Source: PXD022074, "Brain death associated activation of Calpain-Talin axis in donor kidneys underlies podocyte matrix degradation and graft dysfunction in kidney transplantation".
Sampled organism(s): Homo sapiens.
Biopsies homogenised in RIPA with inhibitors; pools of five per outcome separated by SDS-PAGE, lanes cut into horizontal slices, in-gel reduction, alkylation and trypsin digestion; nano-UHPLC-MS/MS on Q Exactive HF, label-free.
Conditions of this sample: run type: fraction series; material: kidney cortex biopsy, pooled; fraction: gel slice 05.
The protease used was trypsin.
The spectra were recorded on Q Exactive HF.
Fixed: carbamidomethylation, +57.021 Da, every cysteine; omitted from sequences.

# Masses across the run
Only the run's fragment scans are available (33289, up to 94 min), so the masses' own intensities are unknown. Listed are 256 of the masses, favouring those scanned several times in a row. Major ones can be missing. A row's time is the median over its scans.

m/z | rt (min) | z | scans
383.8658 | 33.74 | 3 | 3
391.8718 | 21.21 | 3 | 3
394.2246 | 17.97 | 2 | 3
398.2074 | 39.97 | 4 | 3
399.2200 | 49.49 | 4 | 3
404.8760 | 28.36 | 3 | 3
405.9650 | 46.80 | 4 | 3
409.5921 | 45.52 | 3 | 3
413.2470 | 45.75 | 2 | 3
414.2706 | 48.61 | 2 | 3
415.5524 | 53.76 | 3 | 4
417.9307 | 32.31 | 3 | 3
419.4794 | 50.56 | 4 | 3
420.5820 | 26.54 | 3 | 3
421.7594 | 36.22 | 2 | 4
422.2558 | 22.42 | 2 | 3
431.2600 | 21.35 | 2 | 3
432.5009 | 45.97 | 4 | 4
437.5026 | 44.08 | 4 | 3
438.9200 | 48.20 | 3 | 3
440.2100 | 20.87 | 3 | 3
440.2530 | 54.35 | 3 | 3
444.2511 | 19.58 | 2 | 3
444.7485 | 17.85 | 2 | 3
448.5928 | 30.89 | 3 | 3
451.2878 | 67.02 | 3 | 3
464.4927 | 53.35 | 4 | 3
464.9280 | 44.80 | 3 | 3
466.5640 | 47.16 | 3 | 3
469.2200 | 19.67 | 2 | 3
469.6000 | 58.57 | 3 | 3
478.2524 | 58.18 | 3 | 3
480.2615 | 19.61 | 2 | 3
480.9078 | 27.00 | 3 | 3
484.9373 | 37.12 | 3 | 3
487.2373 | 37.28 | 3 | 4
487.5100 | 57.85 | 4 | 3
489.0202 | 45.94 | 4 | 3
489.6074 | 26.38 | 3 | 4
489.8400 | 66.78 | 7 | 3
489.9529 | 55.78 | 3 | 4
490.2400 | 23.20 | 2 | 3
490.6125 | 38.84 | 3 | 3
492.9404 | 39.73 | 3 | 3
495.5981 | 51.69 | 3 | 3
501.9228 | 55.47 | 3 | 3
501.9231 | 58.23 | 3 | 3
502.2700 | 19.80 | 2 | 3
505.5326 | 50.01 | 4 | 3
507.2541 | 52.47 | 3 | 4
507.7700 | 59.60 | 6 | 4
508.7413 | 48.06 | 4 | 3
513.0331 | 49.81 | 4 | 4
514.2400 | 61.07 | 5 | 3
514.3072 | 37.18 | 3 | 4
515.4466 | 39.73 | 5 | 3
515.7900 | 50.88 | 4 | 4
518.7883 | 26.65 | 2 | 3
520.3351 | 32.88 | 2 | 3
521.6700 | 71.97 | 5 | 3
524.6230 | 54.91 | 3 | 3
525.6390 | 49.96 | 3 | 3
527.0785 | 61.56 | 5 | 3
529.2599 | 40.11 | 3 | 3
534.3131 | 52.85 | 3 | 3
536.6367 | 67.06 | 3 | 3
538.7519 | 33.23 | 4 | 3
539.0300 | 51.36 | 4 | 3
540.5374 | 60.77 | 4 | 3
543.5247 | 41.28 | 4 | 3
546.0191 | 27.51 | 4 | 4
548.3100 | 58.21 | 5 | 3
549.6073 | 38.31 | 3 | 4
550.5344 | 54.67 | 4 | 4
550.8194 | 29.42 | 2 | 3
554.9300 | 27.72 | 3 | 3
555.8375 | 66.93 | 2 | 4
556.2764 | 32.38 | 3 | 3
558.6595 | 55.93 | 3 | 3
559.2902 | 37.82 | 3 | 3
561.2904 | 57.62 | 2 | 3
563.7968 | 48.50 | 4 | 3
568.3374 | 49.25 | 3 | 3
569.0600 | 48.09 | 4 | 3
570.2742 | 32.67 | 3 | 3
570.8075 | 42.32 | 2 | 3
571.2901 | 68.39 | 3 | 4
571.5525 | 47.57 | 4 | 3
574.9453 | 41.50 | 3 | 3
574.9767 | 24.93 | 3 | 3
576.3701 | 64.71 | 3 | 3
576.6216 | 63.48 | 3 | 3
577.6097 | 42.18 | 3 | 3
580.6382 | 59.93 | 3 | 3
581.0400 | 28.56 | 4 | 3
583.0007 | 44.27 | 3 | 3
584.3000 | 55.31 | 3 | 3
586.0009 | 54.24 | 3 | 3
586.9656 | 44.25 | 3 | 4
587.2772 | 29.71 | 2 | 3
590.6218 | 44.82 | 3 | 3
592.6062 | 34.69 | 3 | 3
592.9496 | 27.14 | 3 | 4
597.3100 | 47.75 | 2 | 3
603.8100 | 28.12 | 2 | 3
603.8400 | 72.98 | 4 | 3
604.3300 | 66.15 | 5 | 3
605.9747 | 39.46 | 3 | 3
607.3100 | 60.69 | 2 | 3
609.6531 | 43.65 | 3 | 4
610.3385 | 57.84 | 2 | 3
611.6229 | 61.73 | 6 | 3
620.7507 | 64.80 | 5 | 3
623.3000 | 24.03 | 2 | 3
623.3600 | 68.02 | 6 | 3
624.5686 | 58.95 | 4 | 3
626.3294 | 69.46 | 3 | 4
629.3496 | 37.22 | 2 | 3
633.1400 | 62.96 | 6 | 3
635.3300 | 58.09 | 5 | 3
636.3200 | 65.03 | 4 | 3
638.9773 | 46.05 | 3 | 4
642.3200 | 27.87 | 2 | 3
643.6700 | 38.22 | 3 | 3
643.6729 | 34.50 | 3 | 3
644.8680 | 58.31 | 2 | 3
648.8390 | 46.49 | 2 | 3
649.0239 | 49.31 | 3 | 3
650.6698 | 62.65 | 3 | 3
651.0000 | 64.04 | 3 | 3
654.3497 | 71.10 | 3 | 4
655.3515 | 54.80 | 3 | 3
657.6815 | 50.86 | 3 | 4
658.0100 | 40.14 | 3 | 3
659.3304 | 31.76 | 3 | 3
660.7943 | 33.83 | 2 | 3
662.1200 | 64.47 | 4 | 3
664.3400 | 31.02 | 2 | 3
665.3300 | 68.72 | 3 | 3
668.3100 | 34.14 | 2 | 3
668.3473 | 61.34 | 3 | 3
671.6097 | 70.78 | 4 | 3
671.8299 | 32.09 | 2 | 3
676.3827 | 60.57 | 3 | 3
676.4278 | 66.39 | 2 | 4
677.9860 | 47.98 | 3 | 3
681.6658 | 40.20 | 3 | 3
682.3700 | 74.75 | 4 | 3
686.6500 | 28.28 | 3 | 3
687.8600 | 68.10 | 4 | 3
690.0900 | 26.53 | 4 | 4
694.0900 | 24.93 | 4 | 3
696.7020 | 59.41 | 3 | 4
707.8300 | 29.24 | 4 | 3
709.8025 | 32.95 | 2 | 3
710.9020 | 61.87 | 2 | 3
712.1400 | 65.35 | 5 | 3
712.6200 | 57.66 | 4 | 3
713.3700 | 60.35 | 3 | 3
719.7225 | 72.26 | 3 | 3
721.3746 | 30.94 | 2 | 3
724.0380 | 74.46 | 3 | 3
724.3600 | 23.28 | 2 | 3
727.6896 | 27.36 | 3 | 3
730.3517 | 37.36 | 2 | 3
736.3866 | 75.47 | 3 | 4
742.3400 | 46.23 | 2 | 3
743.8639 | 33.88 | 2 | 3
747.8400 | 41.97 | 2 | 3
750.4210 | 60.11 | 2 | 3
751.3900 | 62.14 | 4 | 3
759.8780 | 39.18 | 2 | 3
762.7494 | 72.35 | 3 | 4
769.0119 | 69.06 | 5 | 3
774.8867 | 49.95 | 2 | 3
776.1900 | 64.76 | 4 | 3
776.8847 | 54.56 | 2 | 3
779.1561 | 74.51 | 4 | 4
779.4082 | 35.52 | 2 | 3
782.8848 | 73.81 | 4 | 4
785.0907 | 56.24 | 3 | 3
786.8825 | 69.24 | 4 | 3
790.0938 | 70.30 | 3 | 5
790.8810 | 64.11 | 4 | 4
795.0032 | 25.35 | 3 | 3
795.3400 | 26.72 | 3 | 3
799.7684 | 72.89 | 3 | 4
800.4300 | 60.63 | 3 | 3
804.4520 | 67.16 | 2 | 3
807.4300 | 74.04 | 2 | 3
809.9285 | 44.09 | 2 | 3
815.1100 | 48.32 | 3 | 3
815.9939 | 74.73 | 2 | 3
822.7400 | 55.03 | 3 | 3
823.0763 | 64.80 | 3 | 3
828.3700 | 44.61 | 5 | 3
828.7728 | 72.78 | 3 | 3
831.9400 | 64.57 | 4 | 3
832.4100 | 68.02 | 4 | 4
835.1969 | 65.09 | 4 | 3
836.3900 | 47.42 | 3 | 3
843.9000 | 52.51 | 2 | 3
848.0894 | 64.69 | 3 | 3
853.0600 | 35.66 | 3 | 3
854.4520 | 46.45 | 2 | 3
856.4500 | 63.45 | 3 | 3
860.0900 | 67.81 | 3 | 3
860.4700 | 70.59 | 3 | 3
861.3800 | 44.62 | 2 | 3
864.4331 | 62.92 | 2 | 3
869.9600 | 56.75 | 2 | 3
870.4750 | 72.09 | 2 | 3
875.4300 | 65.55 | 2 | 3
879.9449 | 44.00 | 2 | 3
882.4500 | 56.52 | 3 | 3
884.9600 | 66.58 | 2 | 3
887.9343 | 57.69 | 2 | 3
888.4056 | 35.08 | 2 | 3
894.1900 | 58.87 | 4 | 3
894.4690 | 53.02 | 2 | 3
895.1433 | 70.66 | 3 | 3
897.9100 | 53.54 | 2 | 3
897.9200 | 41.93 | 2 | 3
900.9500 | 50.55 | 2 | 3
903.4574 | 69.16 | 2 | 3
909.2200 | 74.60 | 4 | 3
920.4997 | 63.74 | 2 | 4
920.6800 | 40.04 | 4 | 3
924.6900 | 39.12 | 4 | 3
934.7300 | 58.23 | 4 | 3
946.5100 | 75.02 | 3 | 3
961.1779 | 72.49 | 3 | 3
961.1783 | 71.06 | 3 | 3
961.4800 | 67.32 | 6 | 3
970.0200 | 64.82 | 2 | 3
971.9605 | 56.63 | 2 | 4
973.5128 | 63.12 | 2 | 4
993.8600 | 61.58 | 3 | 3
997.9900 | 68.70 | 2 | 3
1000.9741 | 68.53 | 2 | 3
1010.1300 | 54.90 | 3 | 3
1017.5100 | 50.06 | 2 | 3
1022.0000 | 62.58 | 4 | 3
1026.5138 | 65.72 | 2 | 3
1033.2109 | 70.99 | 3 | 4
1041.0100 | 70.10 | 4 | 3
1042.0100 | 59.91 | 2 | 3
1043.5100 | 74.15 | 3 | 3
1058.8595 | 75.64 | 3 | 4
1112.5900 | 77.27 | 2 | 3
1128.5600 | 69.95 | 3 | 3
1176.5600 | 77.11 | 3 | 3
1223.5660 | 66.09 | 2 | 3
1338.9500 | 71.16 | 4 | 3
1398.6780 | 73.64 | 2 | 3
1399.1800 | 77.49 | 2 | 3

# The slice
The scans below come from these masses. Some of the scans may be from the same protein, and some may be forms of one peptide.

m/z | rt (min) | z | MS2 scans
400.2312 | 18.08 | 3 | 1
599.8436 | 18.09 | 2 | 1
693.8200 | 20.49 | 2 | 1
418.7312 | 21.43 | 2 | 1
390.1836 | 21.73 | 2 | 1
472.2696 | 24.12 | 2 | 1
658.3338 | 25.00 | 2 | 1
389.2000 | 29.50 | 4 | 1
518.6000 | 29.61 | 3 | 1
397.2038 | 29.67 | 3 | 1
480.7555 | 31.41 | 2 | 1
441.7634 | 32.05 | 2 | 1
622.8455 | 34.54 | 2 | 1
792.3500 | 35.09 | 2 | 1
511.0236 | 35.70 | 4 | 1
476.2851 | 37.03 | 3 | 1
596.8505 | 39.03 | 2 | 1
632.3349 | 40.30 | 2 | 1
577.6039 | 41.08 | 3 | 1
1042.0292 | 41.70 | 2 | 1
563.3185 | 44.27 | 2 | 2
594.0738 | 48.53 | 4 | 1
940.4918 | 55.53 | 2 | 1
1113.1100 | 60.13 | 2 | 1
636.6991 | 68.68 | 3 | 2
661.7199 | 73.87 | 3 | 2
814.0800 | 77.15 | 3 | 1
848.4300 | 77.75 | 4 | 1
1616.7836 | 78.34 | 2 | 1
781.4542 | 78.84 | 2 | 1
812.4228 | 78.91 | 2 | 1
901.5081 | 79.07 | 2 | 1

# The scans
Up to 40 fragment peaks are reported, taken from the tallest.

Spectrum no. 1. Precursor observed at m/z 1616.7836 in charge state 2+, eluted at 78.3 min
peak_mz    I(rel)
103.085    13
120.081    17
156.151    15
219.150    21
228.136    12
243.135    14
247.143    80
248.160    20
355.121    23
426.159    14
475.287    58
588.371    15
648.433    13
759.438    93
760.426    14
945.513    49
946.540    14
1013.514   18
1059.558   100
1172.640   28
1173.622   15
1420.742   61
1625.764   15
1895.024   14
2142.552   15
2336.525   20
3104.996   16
Top hit: VFIEGADAETFSEGEMVTFINWGNLNITK (90%)
Source protein: Bifunctional glutamate/proline--tRNA ligase (EPRS1, P07814)
Assignments:
1059.558 y9
759.438 y7
247.143 b2
475.287 y4
945.513 y8
1172.640 y10
219.150 a2
248.160 y2
120.081 imm(F)
588.371 y5
243.135 internal-IE

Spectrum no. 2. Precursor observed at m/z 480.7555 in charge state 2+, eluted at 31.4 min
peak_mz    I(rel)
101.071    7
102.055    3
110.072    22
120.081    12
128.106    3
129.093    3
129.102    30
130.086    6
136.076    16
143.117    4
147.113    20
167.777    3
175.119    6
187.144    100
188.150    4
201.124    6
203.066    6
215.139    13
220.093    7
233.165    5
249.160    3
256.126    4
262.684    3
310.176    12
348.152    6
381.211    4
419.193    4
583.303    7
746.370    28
Top hit: TIYTTAYK (99%)
Source protein: Dedicator of cytokinesis protein 1 (DOCK1, Q14185)
Assignments:
187.144 a2
129.102 y1-H2O
746.370 y6
147.113 y1
136.076 imm(Y)
215.139 b2
310.176 y2
583.303 y5
130.086 y1-NH3
381.211 y3
188.150 a2 13C

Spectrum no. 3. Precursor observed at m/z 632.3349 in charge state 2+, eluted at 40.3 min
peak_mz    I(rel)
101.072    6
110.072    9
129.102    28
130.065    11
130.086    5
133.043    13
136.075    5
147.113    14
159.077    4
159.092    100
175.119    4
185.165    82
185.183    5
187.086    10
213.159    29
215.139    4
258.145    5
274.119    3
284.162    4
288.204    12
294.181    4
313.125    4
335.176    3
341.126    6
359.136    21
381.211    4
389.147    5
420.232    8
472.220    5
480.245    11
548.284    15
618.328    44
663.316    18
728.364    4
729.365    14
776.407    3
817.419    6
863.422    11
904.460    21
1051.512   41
Top hit: IVSTSLDCLQK (99%)
Source protein: Brefeldin A-inhibited guanine nucleotide-exchange protein 1 (ARFGEF1, Q9Y6D6)
Assignments:
185.165 a2
1051.512 y9
213.159 b2
129.102 y1-H2O
663.316 y5
548.284 y4
147.113 y1
133.043 imm(C(cam))
863.422 y7
101.072 imm(Q)
258.145 y2-NH3
389.147 internal-LDC
130.086 y1-NH3
776.407 y6

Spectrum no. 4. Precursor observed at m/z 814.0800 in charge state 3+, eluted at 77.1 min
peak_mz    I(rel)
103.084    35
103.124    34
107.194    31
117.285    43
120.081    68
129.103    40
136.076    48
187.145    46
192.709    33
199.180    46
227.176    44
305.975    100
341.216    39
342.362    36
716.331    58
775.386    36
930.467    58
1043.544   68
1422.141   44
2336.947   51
Top hit: LLNVCSEALSYFLTLTSESHR (90%)
Source protein: Brefeldin A-inhibited guanine nucleotide-exchange protein 1 (ARFGEF1, Q9Y6D6)
Assignments:
120.081 imm(F)
1043.544 y9
716.331 y6
930.467 y8
136.076 imm(Y)
199.180 a2
227.176 b2
341.216 b3

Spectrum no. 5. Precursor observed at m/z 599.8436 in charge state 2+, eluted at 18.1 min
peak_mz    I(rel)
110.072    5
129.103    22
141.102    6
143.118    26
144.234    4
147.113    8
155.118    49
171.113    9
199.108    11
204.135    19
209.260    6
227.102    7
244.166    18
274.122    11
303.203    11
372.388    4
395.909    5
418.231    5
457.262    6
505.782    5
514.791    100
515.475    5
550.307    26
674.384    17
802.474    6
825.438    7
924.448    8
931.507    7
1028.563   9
Top hit: VAPEKKQDVGK (99%)
Source protein: Bifunctional glutamate/proline--tRNA ligase (EPRS1, P07814)
Assignments:
514.791 y9++
550.307 y10++
143.118 a2
129.103 y1-H2O
204.135 y2
674.384 y6
303.203 y3
199.108 internal-PE-CO
1028.563 y9
171.113 b2
147.113 y1
931.507 y8
227.102 internal-PE
802.474 y7
457.262 y8-H2O++
418.231 y4
505.782 y9-H2O++

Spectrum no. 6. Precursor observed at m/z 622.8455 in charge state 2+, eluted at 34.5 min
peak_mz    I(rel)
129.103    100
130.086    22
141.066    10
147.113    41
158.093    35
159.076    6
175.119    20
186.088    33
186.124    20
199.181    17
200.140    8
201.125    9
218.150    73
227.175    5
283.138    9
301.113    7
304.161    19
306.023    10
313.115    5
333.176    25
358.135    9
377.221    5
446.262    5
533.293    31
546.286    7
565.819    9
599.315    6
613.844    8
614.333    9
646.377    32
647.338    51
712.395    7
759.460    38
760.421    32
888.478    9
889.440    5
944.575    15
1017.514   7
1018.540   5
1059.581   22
Top hit: NADGKIISLDAK (99%)
Source protein: Bifunctional glutamate/proline--tRNA ligase (EPRS1, P07814)
Assignments:
129.103 y1-H2O
218.150 y2
147.113 y1
759.460 y7
158.093 a2
186.088 b2
646.377 y6
533.293 y5
333.176 y3
130.086 y1-NH3
186.124 internal-GK
199.181 internal-II-CO
944.575 y9
565.819 y11++
614.333 parent-NH3++
358.135 b4
201.125 y2-NH3
613.844 parent-H2O++
200.140 y2-H2O
301.113 b3
712.395 b7
599.315 b6
227.175 internal-II
446.262 y4

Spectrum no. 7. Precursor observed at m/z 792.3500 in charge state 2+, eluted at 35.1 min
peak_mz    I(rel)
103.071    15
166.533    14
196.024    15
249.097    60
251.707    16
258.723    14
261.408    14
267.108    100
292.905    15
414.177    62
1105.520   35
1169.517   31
Top hit: EHFPQAYSVDM(+15.99)SR as its M+1 isotope (55%); alternatively EHFP(+15.99)QAYSVDMSR as its M+1 isotope (5%)
Localization is not certain.
Source protein: Tyrosine-protein phosphatase non-receptor type 23 (PTPN23, Q9H3S7), if the peptide is right
Assignments for the leading candidate:
267.108 b2
414.177 b3
249.097 b2-H2O
1105.520 y10-CH4SO
1169.517 y10

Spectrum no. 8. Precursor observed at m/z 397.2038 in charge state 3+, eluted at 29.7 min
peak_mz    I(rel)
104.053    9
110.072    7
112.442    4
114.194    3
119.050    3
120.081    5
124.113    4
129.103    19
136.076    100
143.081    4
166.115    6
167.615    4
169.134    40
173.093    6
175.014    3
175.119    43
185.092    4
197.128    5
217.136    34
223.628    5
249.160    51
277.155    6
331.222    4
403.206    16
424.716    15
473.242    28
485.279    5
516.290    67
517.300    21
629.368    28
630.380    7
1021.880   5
Top hit: IMPSSLDDRR (75%)
Source protein: Dedicator of cytokinesis protein 1 (DOCK1, Q14185), if the peptide is right
Assignments:
175.119 y1
217.136 a2
473.242 y8++
424.716 y7++
104.053 imm(M)
166.115 y2++
223.628 y3++
331.222 y2

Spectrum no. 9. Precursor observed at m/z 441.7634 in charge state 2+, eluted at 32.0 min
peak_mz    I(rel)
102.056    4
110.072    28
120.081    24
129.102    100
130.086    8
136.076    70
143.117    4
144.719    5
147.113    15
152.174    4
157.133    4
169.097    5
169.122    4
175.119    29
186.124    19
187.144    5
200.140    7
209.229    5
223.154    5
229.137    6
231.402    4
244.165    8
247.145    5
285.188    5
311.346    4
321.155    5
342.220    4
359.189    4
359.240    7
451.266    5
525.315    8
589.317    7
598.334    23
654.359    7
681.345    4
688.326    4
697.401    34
Top hit: GKVFIYR (95%)
Source protein: Dedicator of cytokinesis protein 1 (DOCK1, Q14185)
Assignments:
136.076 imm(Y)
697.401 y5
175.119 y1
120.081 imm(F)
598.334 y4
186.124 b2
169.097 b2-NH3
321.155 y2-NH3
451.266 y3
285.188 b3
247.145 internal-VF

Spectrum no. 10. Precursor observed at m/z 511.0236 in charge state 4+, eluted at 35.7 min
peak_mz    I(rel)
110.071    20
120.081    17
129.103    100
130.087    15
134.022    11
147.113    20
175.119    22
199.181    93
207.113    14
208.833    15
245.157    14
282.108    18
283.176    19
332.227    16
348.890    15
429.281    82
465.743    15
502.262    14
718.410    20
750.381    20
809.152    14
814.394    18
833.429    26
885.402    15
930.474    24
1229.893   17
Top hit: LIAYGHLTGNAPDSTTPGKK (90%)
Source protein: Brefeldin A-inhibited guanine nucleotide-exchange protein 1 (ARFGEF1, Q9Y6D6)
Assignments:
129.103 y1-H2O
199.181 a2
429.281 y4
833.429 y8
930.474 y9
718.410 y7
147.113 y1
110.071 imm(H)
283.176 internal-PGK
332.227 y3
130.087 y1-NH3
465.743 y9++

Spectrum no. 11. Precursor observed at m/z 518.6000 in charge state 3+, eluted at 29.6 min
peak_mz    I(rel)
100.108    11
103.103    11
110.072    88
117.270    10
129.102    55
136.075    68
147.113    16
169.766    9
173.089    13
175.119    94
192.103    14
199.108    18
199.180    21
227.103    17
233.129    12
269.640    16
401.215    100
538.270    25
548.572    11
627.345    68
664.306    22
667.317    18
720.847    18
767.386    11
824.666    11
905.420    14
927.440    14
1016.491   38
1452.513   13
Top hit: LIERDPYEHPER (90%)
Source protein: Tyrosine-protein phosphatase non-receptor type 23 (PTPN23, Q9H3S7)
Assignments:
401.215 y3
175.119 y1
110.072 imm(H)
627.345 b5
136.075 imm(Y)
1016.491 b8
538.270 y4
664.306 y10++
199.180 a2
720.847 y11++
667.317 y5
199.108 internal-PE-CO
227.103 internal-PE
269.640 y4++
927.440 y7
192.103 y3-H2O++

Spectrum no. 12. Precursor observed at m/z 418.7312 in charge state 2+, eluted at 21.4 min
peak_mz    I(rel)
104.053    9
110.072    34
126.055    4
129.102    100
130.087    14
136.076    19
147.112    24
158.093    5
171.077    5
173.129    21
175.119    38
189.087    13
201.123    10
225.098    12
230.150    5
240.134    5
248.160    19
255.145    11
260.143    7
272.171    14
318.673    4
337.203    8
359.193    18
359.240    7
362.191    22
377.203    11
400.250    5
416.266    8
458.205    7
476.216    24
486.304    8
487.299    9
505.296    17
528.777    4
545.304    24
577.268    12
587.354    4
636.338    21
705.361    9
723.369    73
Top hit: ISMKETK (99%)
Source protein: Brefeldin A-inhibited guanine nucleotide-exchange protein 1 (ARFGEF1, Q9Y6D6)
Assignments:
129.102 y1-H2O
723.369 y6
147.112 y1
476.216 internal-SMKE
362.191 y6++
173.129 a2
636.338 y5
248.160 y2
359.193 y3-H2O
505.296 y4
130.087 y1-NH3
377.203 y3
201.123 b2
104.053 imm(M)
705.361 y6-H2O
260.143 internal-MK
230.150 y2-H2O
318.673 y5++

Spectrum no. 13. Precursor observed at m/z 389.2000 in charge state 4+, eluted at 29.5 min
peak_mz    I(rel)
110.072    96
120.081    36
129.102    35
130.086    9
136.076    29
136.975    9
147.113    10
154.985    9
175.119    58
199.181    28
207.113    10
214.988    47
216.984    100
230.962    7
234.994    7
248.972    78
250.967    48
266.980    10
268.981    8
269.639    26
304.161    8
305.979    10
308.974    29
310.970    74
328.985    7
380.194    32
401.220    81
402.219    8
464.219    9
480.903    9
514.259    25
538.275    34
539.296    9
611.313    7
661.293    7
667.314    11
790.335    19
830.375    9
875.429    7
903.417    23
The same neutral mass as scan 11, at another charge and at about the same time. Shared peaks include scan 11's y1, y3, y4, y4++ and y5.
Top hit: LIERDPYEHPER (99%)
Source protein: Tyrosine-protein phosphatase non-receptor type 23 (PTPN23, Q9H3S7)
Assignments:
110.072 imm(H)
401.220 y3
175.119 y1
538.275 y4
136.076 imm(Y)
199.181 a2
269.639 y4++
514.259 internal-IERD
667.314 y5
464.219 y7++
830.375 y6
480.903 y11+++
304.161 y2

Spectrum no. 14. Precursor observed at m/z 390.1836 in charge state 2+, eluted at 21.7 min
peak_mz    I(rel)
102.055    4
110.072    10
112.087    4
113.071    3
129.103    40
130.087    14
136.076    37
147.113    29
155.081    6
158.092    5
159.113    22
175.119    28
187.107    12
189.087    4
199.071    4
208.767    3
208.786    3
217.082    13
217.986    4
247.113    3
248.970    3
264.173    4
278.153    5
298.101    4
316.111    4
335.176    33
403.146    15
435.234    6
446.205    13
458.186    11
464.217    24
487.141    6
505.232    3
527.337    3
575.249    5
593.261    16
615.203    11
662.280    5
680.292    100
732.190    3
Top hit: VSEEGMK (99%)
Source protein: Tyrosine-protein phosphatase non-receptor type 23 (PTPN23, Q9H3S7)
Assignments:
680.292 y6
129.103 y1-H2O
335.176 y3
147.113 y1
464.217 y4
159.113 a2
593.261 y5
403.146 internal-SEEG
130.087 y1-NH3
446.205 y4-H2O
217.082 internal-SE
187.107 b2
662.280 y6-H2O
575.249 y5-H2O
278.153 y2
316.111 internal-EEG
102.055 imm(E)
199.071 internal-SE-H2O
189.087 internal-SE-CO
298.101 internal-EEG-H2O

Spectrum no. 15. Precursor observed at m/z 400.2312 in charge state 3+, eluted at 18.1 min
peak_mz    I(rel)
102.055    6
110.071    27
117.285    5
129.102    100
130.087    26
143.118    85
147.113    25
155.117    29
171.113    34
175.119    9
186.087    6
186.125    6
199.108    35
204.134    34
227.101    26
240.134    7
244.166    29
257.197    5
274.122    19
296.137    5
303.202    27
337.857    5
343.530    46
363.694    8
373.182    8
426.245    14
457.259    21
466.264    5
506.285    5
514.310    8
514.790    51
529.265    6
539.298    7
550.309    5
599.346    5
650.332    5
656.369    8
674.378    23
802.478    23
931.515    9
The same neutral mass as scan 5, at another charge and at about the same time. The peaks in common include scan 5's y1, y2, y3, y6, y7, y8, y9++ and y10++.
Top hit: VAPEKKQDVGK (99%)
Source protein: Bifunctional glutamate/proline--tRNA ligase (EPRS1, P07814)
Assignments:
129.102 y1-H2O
143.118 a2
514.790 y9++
343.530 y9+++
199.108 internal-PE-CO
204.134 y2
171.113 b2
303.202 y3
227.101 internal-PE
130.087 y1-NH3
147.113 y1
674.378 y6
802.478 y7
457.259 y8-H2O++
931.515 y8
656.369 y6-H2O
529.265 y5-NH3
186.125 y2-H2O
102.055 imm(E)
257.197 internal-KK
550.309 y10++
466.264 y8++

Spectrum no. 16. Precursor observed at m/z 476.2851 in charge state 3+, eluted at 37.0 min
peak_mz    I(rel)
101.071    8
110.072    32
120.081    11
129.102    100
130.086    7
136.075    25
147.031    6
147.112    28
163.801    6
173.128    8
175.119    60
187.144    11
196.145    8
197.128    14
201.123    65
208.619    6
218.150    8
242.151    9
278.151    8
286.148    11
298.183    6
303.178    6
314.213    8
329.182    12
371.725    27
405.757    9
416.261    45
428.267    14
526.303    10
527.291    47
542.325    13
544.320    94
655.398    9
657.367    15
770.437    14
Top hit: DLKKGDIIQLQR (99%)
Source protein: Bifunctional glutamate/proline--tRNA ligase (EPRS1, P07814)
Assignments:
544.320 y4
201.123 a2
175.119 y1
527.291 y4-NH3
416.261 y3
770.437 b7
542.325 b5
329.182 b6++
286.148 y2-NH3
242.151 internal-IQ
101.071 imm(Q)
303.178 y2

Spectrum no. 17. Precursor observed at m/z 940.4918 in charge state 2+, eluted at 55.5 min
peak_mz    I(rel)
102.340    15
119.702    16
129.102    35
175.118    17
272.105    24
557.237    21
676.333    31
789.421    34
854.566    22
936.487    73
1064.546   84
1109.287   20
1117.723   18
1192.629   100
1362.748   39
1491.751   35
Top hit: GMTVEGLKQFIAAQGSSR (90%)
Source protein: Bifunctional glutamate/proline--tRNA ligase (EPRS1, P07814)
Assignments:
1192.629 y11
1064.546 y10
936.487 y9
1362.748 y13
789.421 y8
676.333 y7
272.105 b3-H2O
557.237 b6-H2O
175.118 y1

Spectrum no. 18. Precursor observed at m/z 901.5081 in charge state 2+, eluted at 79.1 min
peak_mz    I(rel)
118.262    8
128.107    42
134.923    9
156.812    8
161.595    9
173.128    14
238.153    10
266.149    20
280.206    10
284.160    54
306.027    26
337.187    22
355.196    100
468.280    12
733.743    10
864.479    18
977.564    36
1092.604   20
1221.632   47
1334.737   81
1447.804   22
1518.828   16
Top hit: (+42.01)-LQAILEDIQVTLFTR (75%)
Source protein: Bifunctional glutamate/proline--tRNA ligase (EPRS1, P07814), if the peptide is right
Assignments:
355.196 b3
1334.737 y11
284.160 b2
1221.632 y10
128.107 a1
977.564 y8
337.187 b3-H2O
1447.804 y12
266.149 b2-H2O
1092.604 y9
864.479 y7
1518.828 y13
468.280 b4

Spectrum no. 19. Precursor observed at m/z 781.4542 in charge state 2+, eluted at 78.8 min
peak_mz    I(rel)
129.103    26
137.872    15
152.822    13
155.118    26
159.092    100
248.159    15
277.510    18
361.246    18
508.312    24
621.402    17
Top hit: EAWTNLLLLFLTK (90%)
Source protein: Brefeldin A-inhibited guanine nucleotide-exchange protein 1 (ARFGEF1, Q9Y6D6)
Assignments:
159.092 imm(W)
129.103 y1-H2O
508.312 y4
361.246 y3
621.402 y5
248.159 y2

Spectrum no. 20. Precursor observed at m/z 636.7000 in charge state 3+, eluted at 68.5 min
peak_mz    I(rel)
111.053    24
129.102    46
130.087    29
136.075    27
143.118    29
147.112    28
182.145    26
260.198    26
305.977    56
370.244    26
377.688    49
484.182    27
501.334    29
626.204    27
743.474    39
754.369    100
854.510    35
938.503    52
Top hit: APKDQVDIAVQELLQLK (90%)
Source protein: Bifunctional glutamate/proline--tRNA ligase (EPRS1, P07814)
Assignments:
754.369 b7
938.503 b9
377.688 b7++
129.102 y1-H2O
743.474 y6
854.510 y7-NH3
501.334 y4
130.087 y1-NH3
147.112 y1
370.244 y3-H2O
260.198 y2

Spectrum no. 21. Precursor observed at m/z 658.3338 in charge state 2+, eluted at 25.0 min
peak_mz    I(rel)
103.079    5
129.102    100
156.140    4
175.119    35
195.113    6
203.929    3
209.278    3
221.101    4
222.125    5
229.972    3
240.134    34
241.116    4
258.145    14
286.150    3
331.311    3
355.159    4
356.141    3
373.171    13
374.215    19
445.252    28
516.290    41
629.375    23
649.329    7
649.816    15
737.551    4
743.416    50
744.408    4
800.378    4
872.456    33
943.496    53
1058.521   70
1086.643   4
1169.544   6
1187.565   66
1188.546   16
Top hit: KEDAENLAAAQR (99%)
Source protein: Brefeldin A-inhibited guanine nucleotide-exchange protein 1 (ARFGEF1, Q9Y6D6)
Assignments:
1058.521 y10
1187.565 y11
943.496 y9
743.416 y7
516.290 y5
175.119 y1
240.134 b2-H2O
872.456 y8
445.252 y4
629.375 y6
374.215 y3
649.816 parent-NH3++
258.145 b2
373.171 b3
649.329 parent-H2O++
1169.544 y11-H2O
355.159 b3-H2O
800.378 b7
241.116 b2-NH3
286.150 y2-NH3
356.141 b3-NH3

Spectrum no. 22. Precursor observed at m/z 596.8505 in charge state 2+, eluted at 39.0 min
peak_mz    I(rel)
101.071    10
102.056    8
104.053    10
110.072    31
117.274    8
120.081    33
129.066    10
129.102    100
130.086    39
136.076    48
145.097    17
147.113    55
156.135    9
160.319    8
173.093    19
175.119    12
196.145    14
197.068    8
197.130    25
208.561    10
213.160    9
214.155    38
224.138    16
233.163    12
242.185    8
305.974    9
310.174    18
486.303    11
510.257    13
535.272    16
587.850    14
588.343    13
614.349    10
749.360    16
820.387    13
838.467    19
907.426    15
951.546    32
Top hit: QLLSLKAEYK (99%)
Source protein: Bifunctional glutamate/proline--tRNA ligase (EPRS1, P07814)
Assignments:
129.102 y1-H2O
147.113 y1
136.076 imm(Y)
130.086 y1-NH3
214.155 a2
951.546 y8
838.467 y7
310.174 y2
224.138 b2-H2O
587.850 parent-H2O++
510.257 y4
588.343 parent-NH3++
101.071 a1
242.185 internal-LK
102.056 imm(E)

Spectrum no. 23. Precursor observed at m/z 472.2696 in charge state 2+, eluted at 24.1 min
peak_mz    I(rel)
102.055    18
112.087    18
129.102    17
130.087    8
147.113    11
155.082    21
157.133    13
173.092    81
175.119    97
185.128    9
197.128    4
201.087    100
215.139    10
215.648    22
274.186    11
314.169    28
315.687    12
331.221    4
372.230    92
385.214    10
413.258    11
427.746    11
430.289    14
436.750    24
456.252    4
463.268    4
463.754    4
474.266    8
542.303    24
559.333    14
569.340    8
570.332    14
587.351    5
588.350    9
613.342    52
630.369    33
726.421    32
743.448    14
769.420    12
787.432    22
Top hit: AELAEVRR (99%)
Source protein: Tyrosine-protein phosphatase non-receptor type 23 (PTPN23, Q9H3S7)
Assignments:
201.087 b2
175.119 y1
372.230 y6++
173.092 a2
613.342 y5-NH3
630.369 y5
726.421 y6-NH3
314.169 b3
436.750 y7++
542.303 y4-NH3
102.055 imm(E)
112.087 imm(R-NH3)
430.289 y3
743.448 y6
559.333 y4
157.133 internal-LA-CO
315.687 y5++
769.420 b7
413.258 y3-NH3
427.746 y7-H2O++
385.214 b4
185.128 internal-LA
463.268 parent-H2O++
331.221 y2
463.754 parent-NH3++

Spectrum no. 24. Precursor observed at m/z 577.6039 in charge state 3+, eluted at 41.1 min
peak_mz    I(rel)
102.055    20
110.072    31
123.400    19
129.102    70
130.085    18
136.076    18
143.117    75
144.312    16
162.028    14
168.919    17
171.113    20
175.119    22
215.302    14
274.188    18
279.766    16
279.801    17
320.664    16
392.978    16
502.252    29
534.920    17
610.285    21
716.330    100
Top hit: GLEPDTDWEEREVR (90%)
Source protein: Aquaporin-2 (AQP2, P41181)
Assignments:
716.330 y11++
143.117 a2
502.252 y7++
175.119 y1
610.285 y9++
102.055 imm(E)
171.113 b2
274.188 y2

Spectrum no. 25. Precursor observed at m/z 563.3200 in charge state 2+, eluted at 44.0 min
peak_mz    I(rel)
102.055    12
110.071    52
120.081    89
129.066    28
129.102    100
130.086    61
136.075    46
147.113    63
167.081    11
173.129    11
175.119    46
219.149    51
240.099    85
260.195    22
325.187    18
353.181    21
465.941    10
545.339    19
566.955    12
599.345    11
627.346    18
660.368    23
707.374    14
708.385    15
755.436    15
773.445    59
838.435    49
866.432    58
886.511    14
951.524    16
Top hit: (-17.03)-QQLLDRELK (90%)
Source protein: Tyrosine-protein phosphatase non-receptor type 23 (PTPN23, Q9H3S7)
Assignments:
129.102 y1-H2O
240.099 b2
147.113 y1
130.086 y1-NH3
773.445 y6
866.432 b7
838.435 a7
660.368 y5
260.195 y2
353.181 b3
545.339 y4
325.187 a3
755.436 y6-H2O
102.055 imm(E)

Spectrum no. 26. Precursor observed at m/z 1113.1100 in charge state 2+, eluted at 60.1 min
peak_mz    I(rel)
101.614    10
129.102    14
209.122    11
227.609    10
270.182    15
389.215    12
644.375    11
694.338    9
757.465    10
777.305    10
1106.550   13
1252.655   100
Top hit: IGVVFQISQPPEQELGINKQ as its M+1 isotope (90%)
Source protein: Brefeldin A-inhibited guanine nucleotide-exchange protein 1 (ARFGEF1, Q9Y6D6)
Assignments:
1252.655 y11
270.182 b3
389.215 y3
644.375 b6
757.465 b7
694.338 internal-PPEQEL

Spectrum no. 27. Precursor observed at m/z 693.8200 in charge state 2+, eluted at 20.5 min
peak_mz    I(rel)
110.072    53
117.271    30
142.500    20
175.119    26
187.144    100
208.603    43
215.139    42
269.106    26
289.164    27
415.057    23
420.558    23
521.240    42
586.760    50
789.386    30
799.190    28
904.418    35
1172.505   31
Top hit: TIMHDENKENR (90%)
Source protein: Dedicator of cytokinesis protein 1 (DOCK1, Q14185)
Assignments:
187.144 a2
110.072 imm(H)
586.760 y9++
215.139 b2
521.240 y8++
904.418 y7
1172.505 y9
789.386 y6
289.164 y2
175.119 y1
269.106 internal-MH

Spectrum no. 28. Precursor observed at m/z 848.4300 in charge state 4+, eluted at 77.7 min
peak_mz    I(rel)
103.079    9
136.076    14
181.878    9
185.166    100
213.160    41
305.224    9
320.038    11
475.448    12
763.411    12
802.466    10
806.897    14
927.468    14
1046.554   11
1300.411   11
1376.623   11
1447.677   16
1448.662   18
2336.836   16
Top hit: VLSDLDQKWNSTLQTLVASYEAYEDLMKK as its M+2 isotope (40%); alternatively VLSDLDQKWN(+0.98)STLQTLVASYEAYEDLMKK as its M+1 isotope (15%)
Either deamidation, or the instrument picked a heavier isotope.
Source protein: Tyrosine-protein phosphatase non-receptor type 23 (PTPN23, Q9H3S7), if the peptide is right
Assignments for the leading candidate:
185.166 a2
213.160 b2
1447.677 y12
136.076 imm(Y)
763.411 y6
1376.623 y11

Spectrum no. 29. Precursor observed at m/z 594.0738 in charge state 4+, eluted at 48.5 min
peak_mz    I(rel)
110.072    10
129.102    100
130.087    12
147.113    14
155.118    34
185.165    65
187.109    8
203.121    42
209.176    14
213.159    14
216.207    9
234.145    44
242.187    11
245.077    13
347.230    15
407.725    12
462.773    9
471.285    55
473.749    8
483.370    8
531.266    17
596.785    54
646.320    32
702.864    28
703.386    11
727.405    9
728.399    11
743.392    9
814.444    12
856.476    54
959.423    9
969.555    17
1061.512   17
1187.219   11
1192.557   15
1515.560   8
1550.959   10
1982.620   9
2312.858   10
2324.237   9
Top hit: AKQILATVKN(+0.98)IMDSVNLAAEDK (30%); alternatively AKQILATVKNIMDSVNLAAEDK as its M+1 isotope (20%); alternatively AKQ(+0.98)ILATVKNIMDSVNLAAEDK (5%)
Either deamidation, or the instrument picked a heavier isotope.
Source protein: Mitofusin-1 (MFN1, Q8IWA4), if the peptide is right
Assignments for the leading candidate:
129.102 y1-H2O
596.785 y11++
531.266 y10++
1061.512 y10
1192.557 y11
147.113 y1
130.087 y1-NH3
473.749 y9++

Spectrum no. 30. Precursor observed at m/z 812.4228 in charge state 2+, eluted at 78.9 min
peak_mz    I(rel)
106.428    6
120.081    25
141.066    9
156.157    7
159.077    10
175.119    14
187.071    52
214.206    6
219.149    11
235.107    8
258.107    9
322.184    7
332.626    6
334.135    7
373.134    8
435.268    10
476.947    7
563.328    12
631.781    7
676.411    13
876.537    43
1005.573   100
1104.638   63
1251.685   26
Top hit: GEADFVESLLQLFR (99%)
Source protein: Dedicator of cytokinesis protein 1 (DOCK1, Q14185)
Assignments:
1005.573 y8
1104.638 y9
187.071 b2
876.537 y7
1251.685 y10
120.081 imm(F)
175.119 y1
676.411 y5
563.328 y4
159.077 a2
435.268 y3
258.107 b3
373.134 b4
322.184 y2

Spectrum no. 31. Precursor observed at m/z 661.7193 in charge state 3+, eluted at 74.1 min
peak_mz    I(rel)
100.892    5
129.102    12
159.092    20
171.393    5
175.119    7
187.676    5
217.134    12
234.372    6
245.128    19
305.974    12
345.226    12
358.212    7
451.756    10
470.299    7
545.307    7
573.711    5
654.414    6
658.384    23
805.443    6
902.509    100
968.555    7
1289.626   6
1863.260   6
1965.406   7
Top hit: LKDLIAWQIPFLAEGIR (99%)
Source protein: Dedicator of cytokinesis protein 1 (DOCK1, Q14185)
Assignments:
902.509 y8
658.384 y6
159.092 imm(W)
245.128 internal-PF
217.134 internal-PF-CO
345.226 y3
451.756 y8++
470.299 b4
545.307 y5
175.119 y1
358.212 internal-IPF
968.555 b8
654.414 b6
805.443 y7

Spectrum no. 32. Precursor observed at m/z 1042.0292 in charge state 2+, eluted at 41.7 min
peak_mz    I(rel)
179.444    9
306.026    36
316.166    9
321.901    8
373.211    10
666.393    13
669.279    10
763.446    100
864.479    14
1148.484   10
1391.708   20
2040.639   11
Top hit: FSVSPSSPSSQQTPPPVTPR (60%)
Source protein: Dedicator of cytokinesis protein 1 (DOCK1, Q14185), if the peptide is right
Assignments:
763.446 y7
1391.708 y13
864.479 y8
666.393 y6
316.166 b3-H2O

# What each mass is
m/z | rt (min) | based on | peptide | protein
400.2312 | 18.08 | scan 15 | VAPEKKQDVGK | EPRS1
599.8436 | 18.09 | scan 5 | VAPEKKQDVGK | EPRS1
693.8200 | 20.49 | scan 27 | TIMHDENKENR | DOCK1
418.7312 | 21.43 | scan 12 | ISMKETK | ARFGEF1
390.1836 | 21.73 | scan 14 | VSEEGMK | PTPN23
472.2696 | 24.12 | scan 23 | AELAEVRR | PTPN23
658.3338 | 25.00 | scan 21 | KEDAENLAAAQR | ARFGEF1
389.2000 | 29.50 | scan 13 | LIERDPYEHPER | PTPN23
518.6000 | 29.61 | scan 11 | LIERDPYEHPER | PTPN23
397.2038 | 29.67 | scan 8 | IMPSSLDDRR (uncertain) | DOCK1, if the peptide is right
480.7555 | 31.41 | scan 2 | TIYTTAYK | DOCK1
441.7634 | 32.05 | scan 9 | GKVFIYR | DOCK1
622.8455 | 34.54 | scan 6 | NADGKIISLDAK | EPRS1
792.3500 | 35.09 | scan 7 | EHFPQAYSVDM(+15.99)SR as its M+1 isotope (uncertain) | PTPN23, if the peptide is right
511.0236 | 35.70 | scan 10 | LIAYGHLTGNAPDSTTPGKK | ARFGEF1
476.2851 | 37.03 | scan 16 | DLKKGDIIQLQR | EPRS1
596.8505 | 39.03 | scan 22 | QLLSLKAEYK | EPRS1
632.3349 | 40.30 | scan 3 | IVSTSLDCLQK | ARFGEF1
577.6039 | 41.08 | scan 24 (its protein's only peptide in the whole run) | GLEPDTDWEEREVR | AQP2 (rests on one peptide)
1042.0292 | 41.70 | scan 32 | FSVSPSSPSSQQTPPPVTPR (uncertain) | DOCK1, if the peptide is right
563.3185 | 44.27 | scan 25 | (-17.03)-QQLLDRELK | PTPN23
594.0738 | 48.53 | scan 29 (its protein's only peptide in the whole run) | AKQILATVKN(+0.98)IMDSVNLAAEDK (only a guess) | MFN1, if the peptide is right (rests on one peptide)
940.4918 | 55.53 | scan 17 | GMTVEGLKQFIAAQGSSR | EPRS1
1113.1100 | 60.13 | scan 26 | IGVVFQISQPPEQELGINKQ as its M+1 isotope | ARFGEF1
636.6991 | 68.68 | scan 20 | APKDQVDIAVQELLQLK | EPRS1
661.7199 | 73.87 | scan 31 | LKDLIAWQIPFLAEGIR | DOCK1
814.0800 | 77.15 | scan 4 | LLNVCSEALSYFLTLTSESHR | ARFGEF1
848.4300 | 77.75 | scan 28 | VLSDLDQKWNSTLQTLVASYEAYEDLMKK as its M+2 isotope (only a guess) | PTPN23, if the peptide is right
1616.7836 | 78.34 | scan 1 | VFIEGADAETFSEGEMVTFINWGNLNITK | EPRS1
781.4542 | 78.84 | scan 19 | EAWTNLLLLFLTK | ARFGEF1
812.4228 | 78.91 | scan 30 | GEADFVESLLQLFR | DOCK1
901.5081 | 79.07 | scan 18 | (+42.01)-LQAILEDIQVTLFTR (uncertain) | EPRS1, if the peptide is right

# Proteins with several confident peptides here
- Scans 1, 5, 6, 15, 16, 17, 20 and 22: 7 peptides of Bifunctional glutamate/proline--tRNA ligase (EPRS1, P07814). These scans cover residues 176-186, 465-482, 550-578, 582-593, 663-674, 783-792 and 923-939 of its 1512 residues. Scan 18 may belong here too.
- Scans 2, 9, 27, 30 and 31: 5 peptides of Dedicator of cytokinesis protein 1 (DOCK1, Q14185). These scans cover residues 764-777, 1186-1196, 1354-1360, 1462-1469 and 1564-1580 of its 1865 residues. Scans 8 and 32 may belong here too.
- Scans 3, 4, 10, 12, 19, 21 and 26: 7 peptides of Brefeldin A-inhibited guanine nucleotide-exchange protein 1 (ARFGEF1, Q9Y6D6). These scans cover residues 95-125, 882-888, 1643-1654, 1754-1787 and 1830-1849 of its 1849 residues.
- Scans 11, 13, 14, 23 and 25: 4 peptides of Tyrosine-protein phosphatase non-receptor type 23 (PTPN23, Q9H3S7). These scans cover residues 135-141, 489-496, 705-713 and 1159-1170 of its 1636 residues. Scans 7 and 28 may belong here too.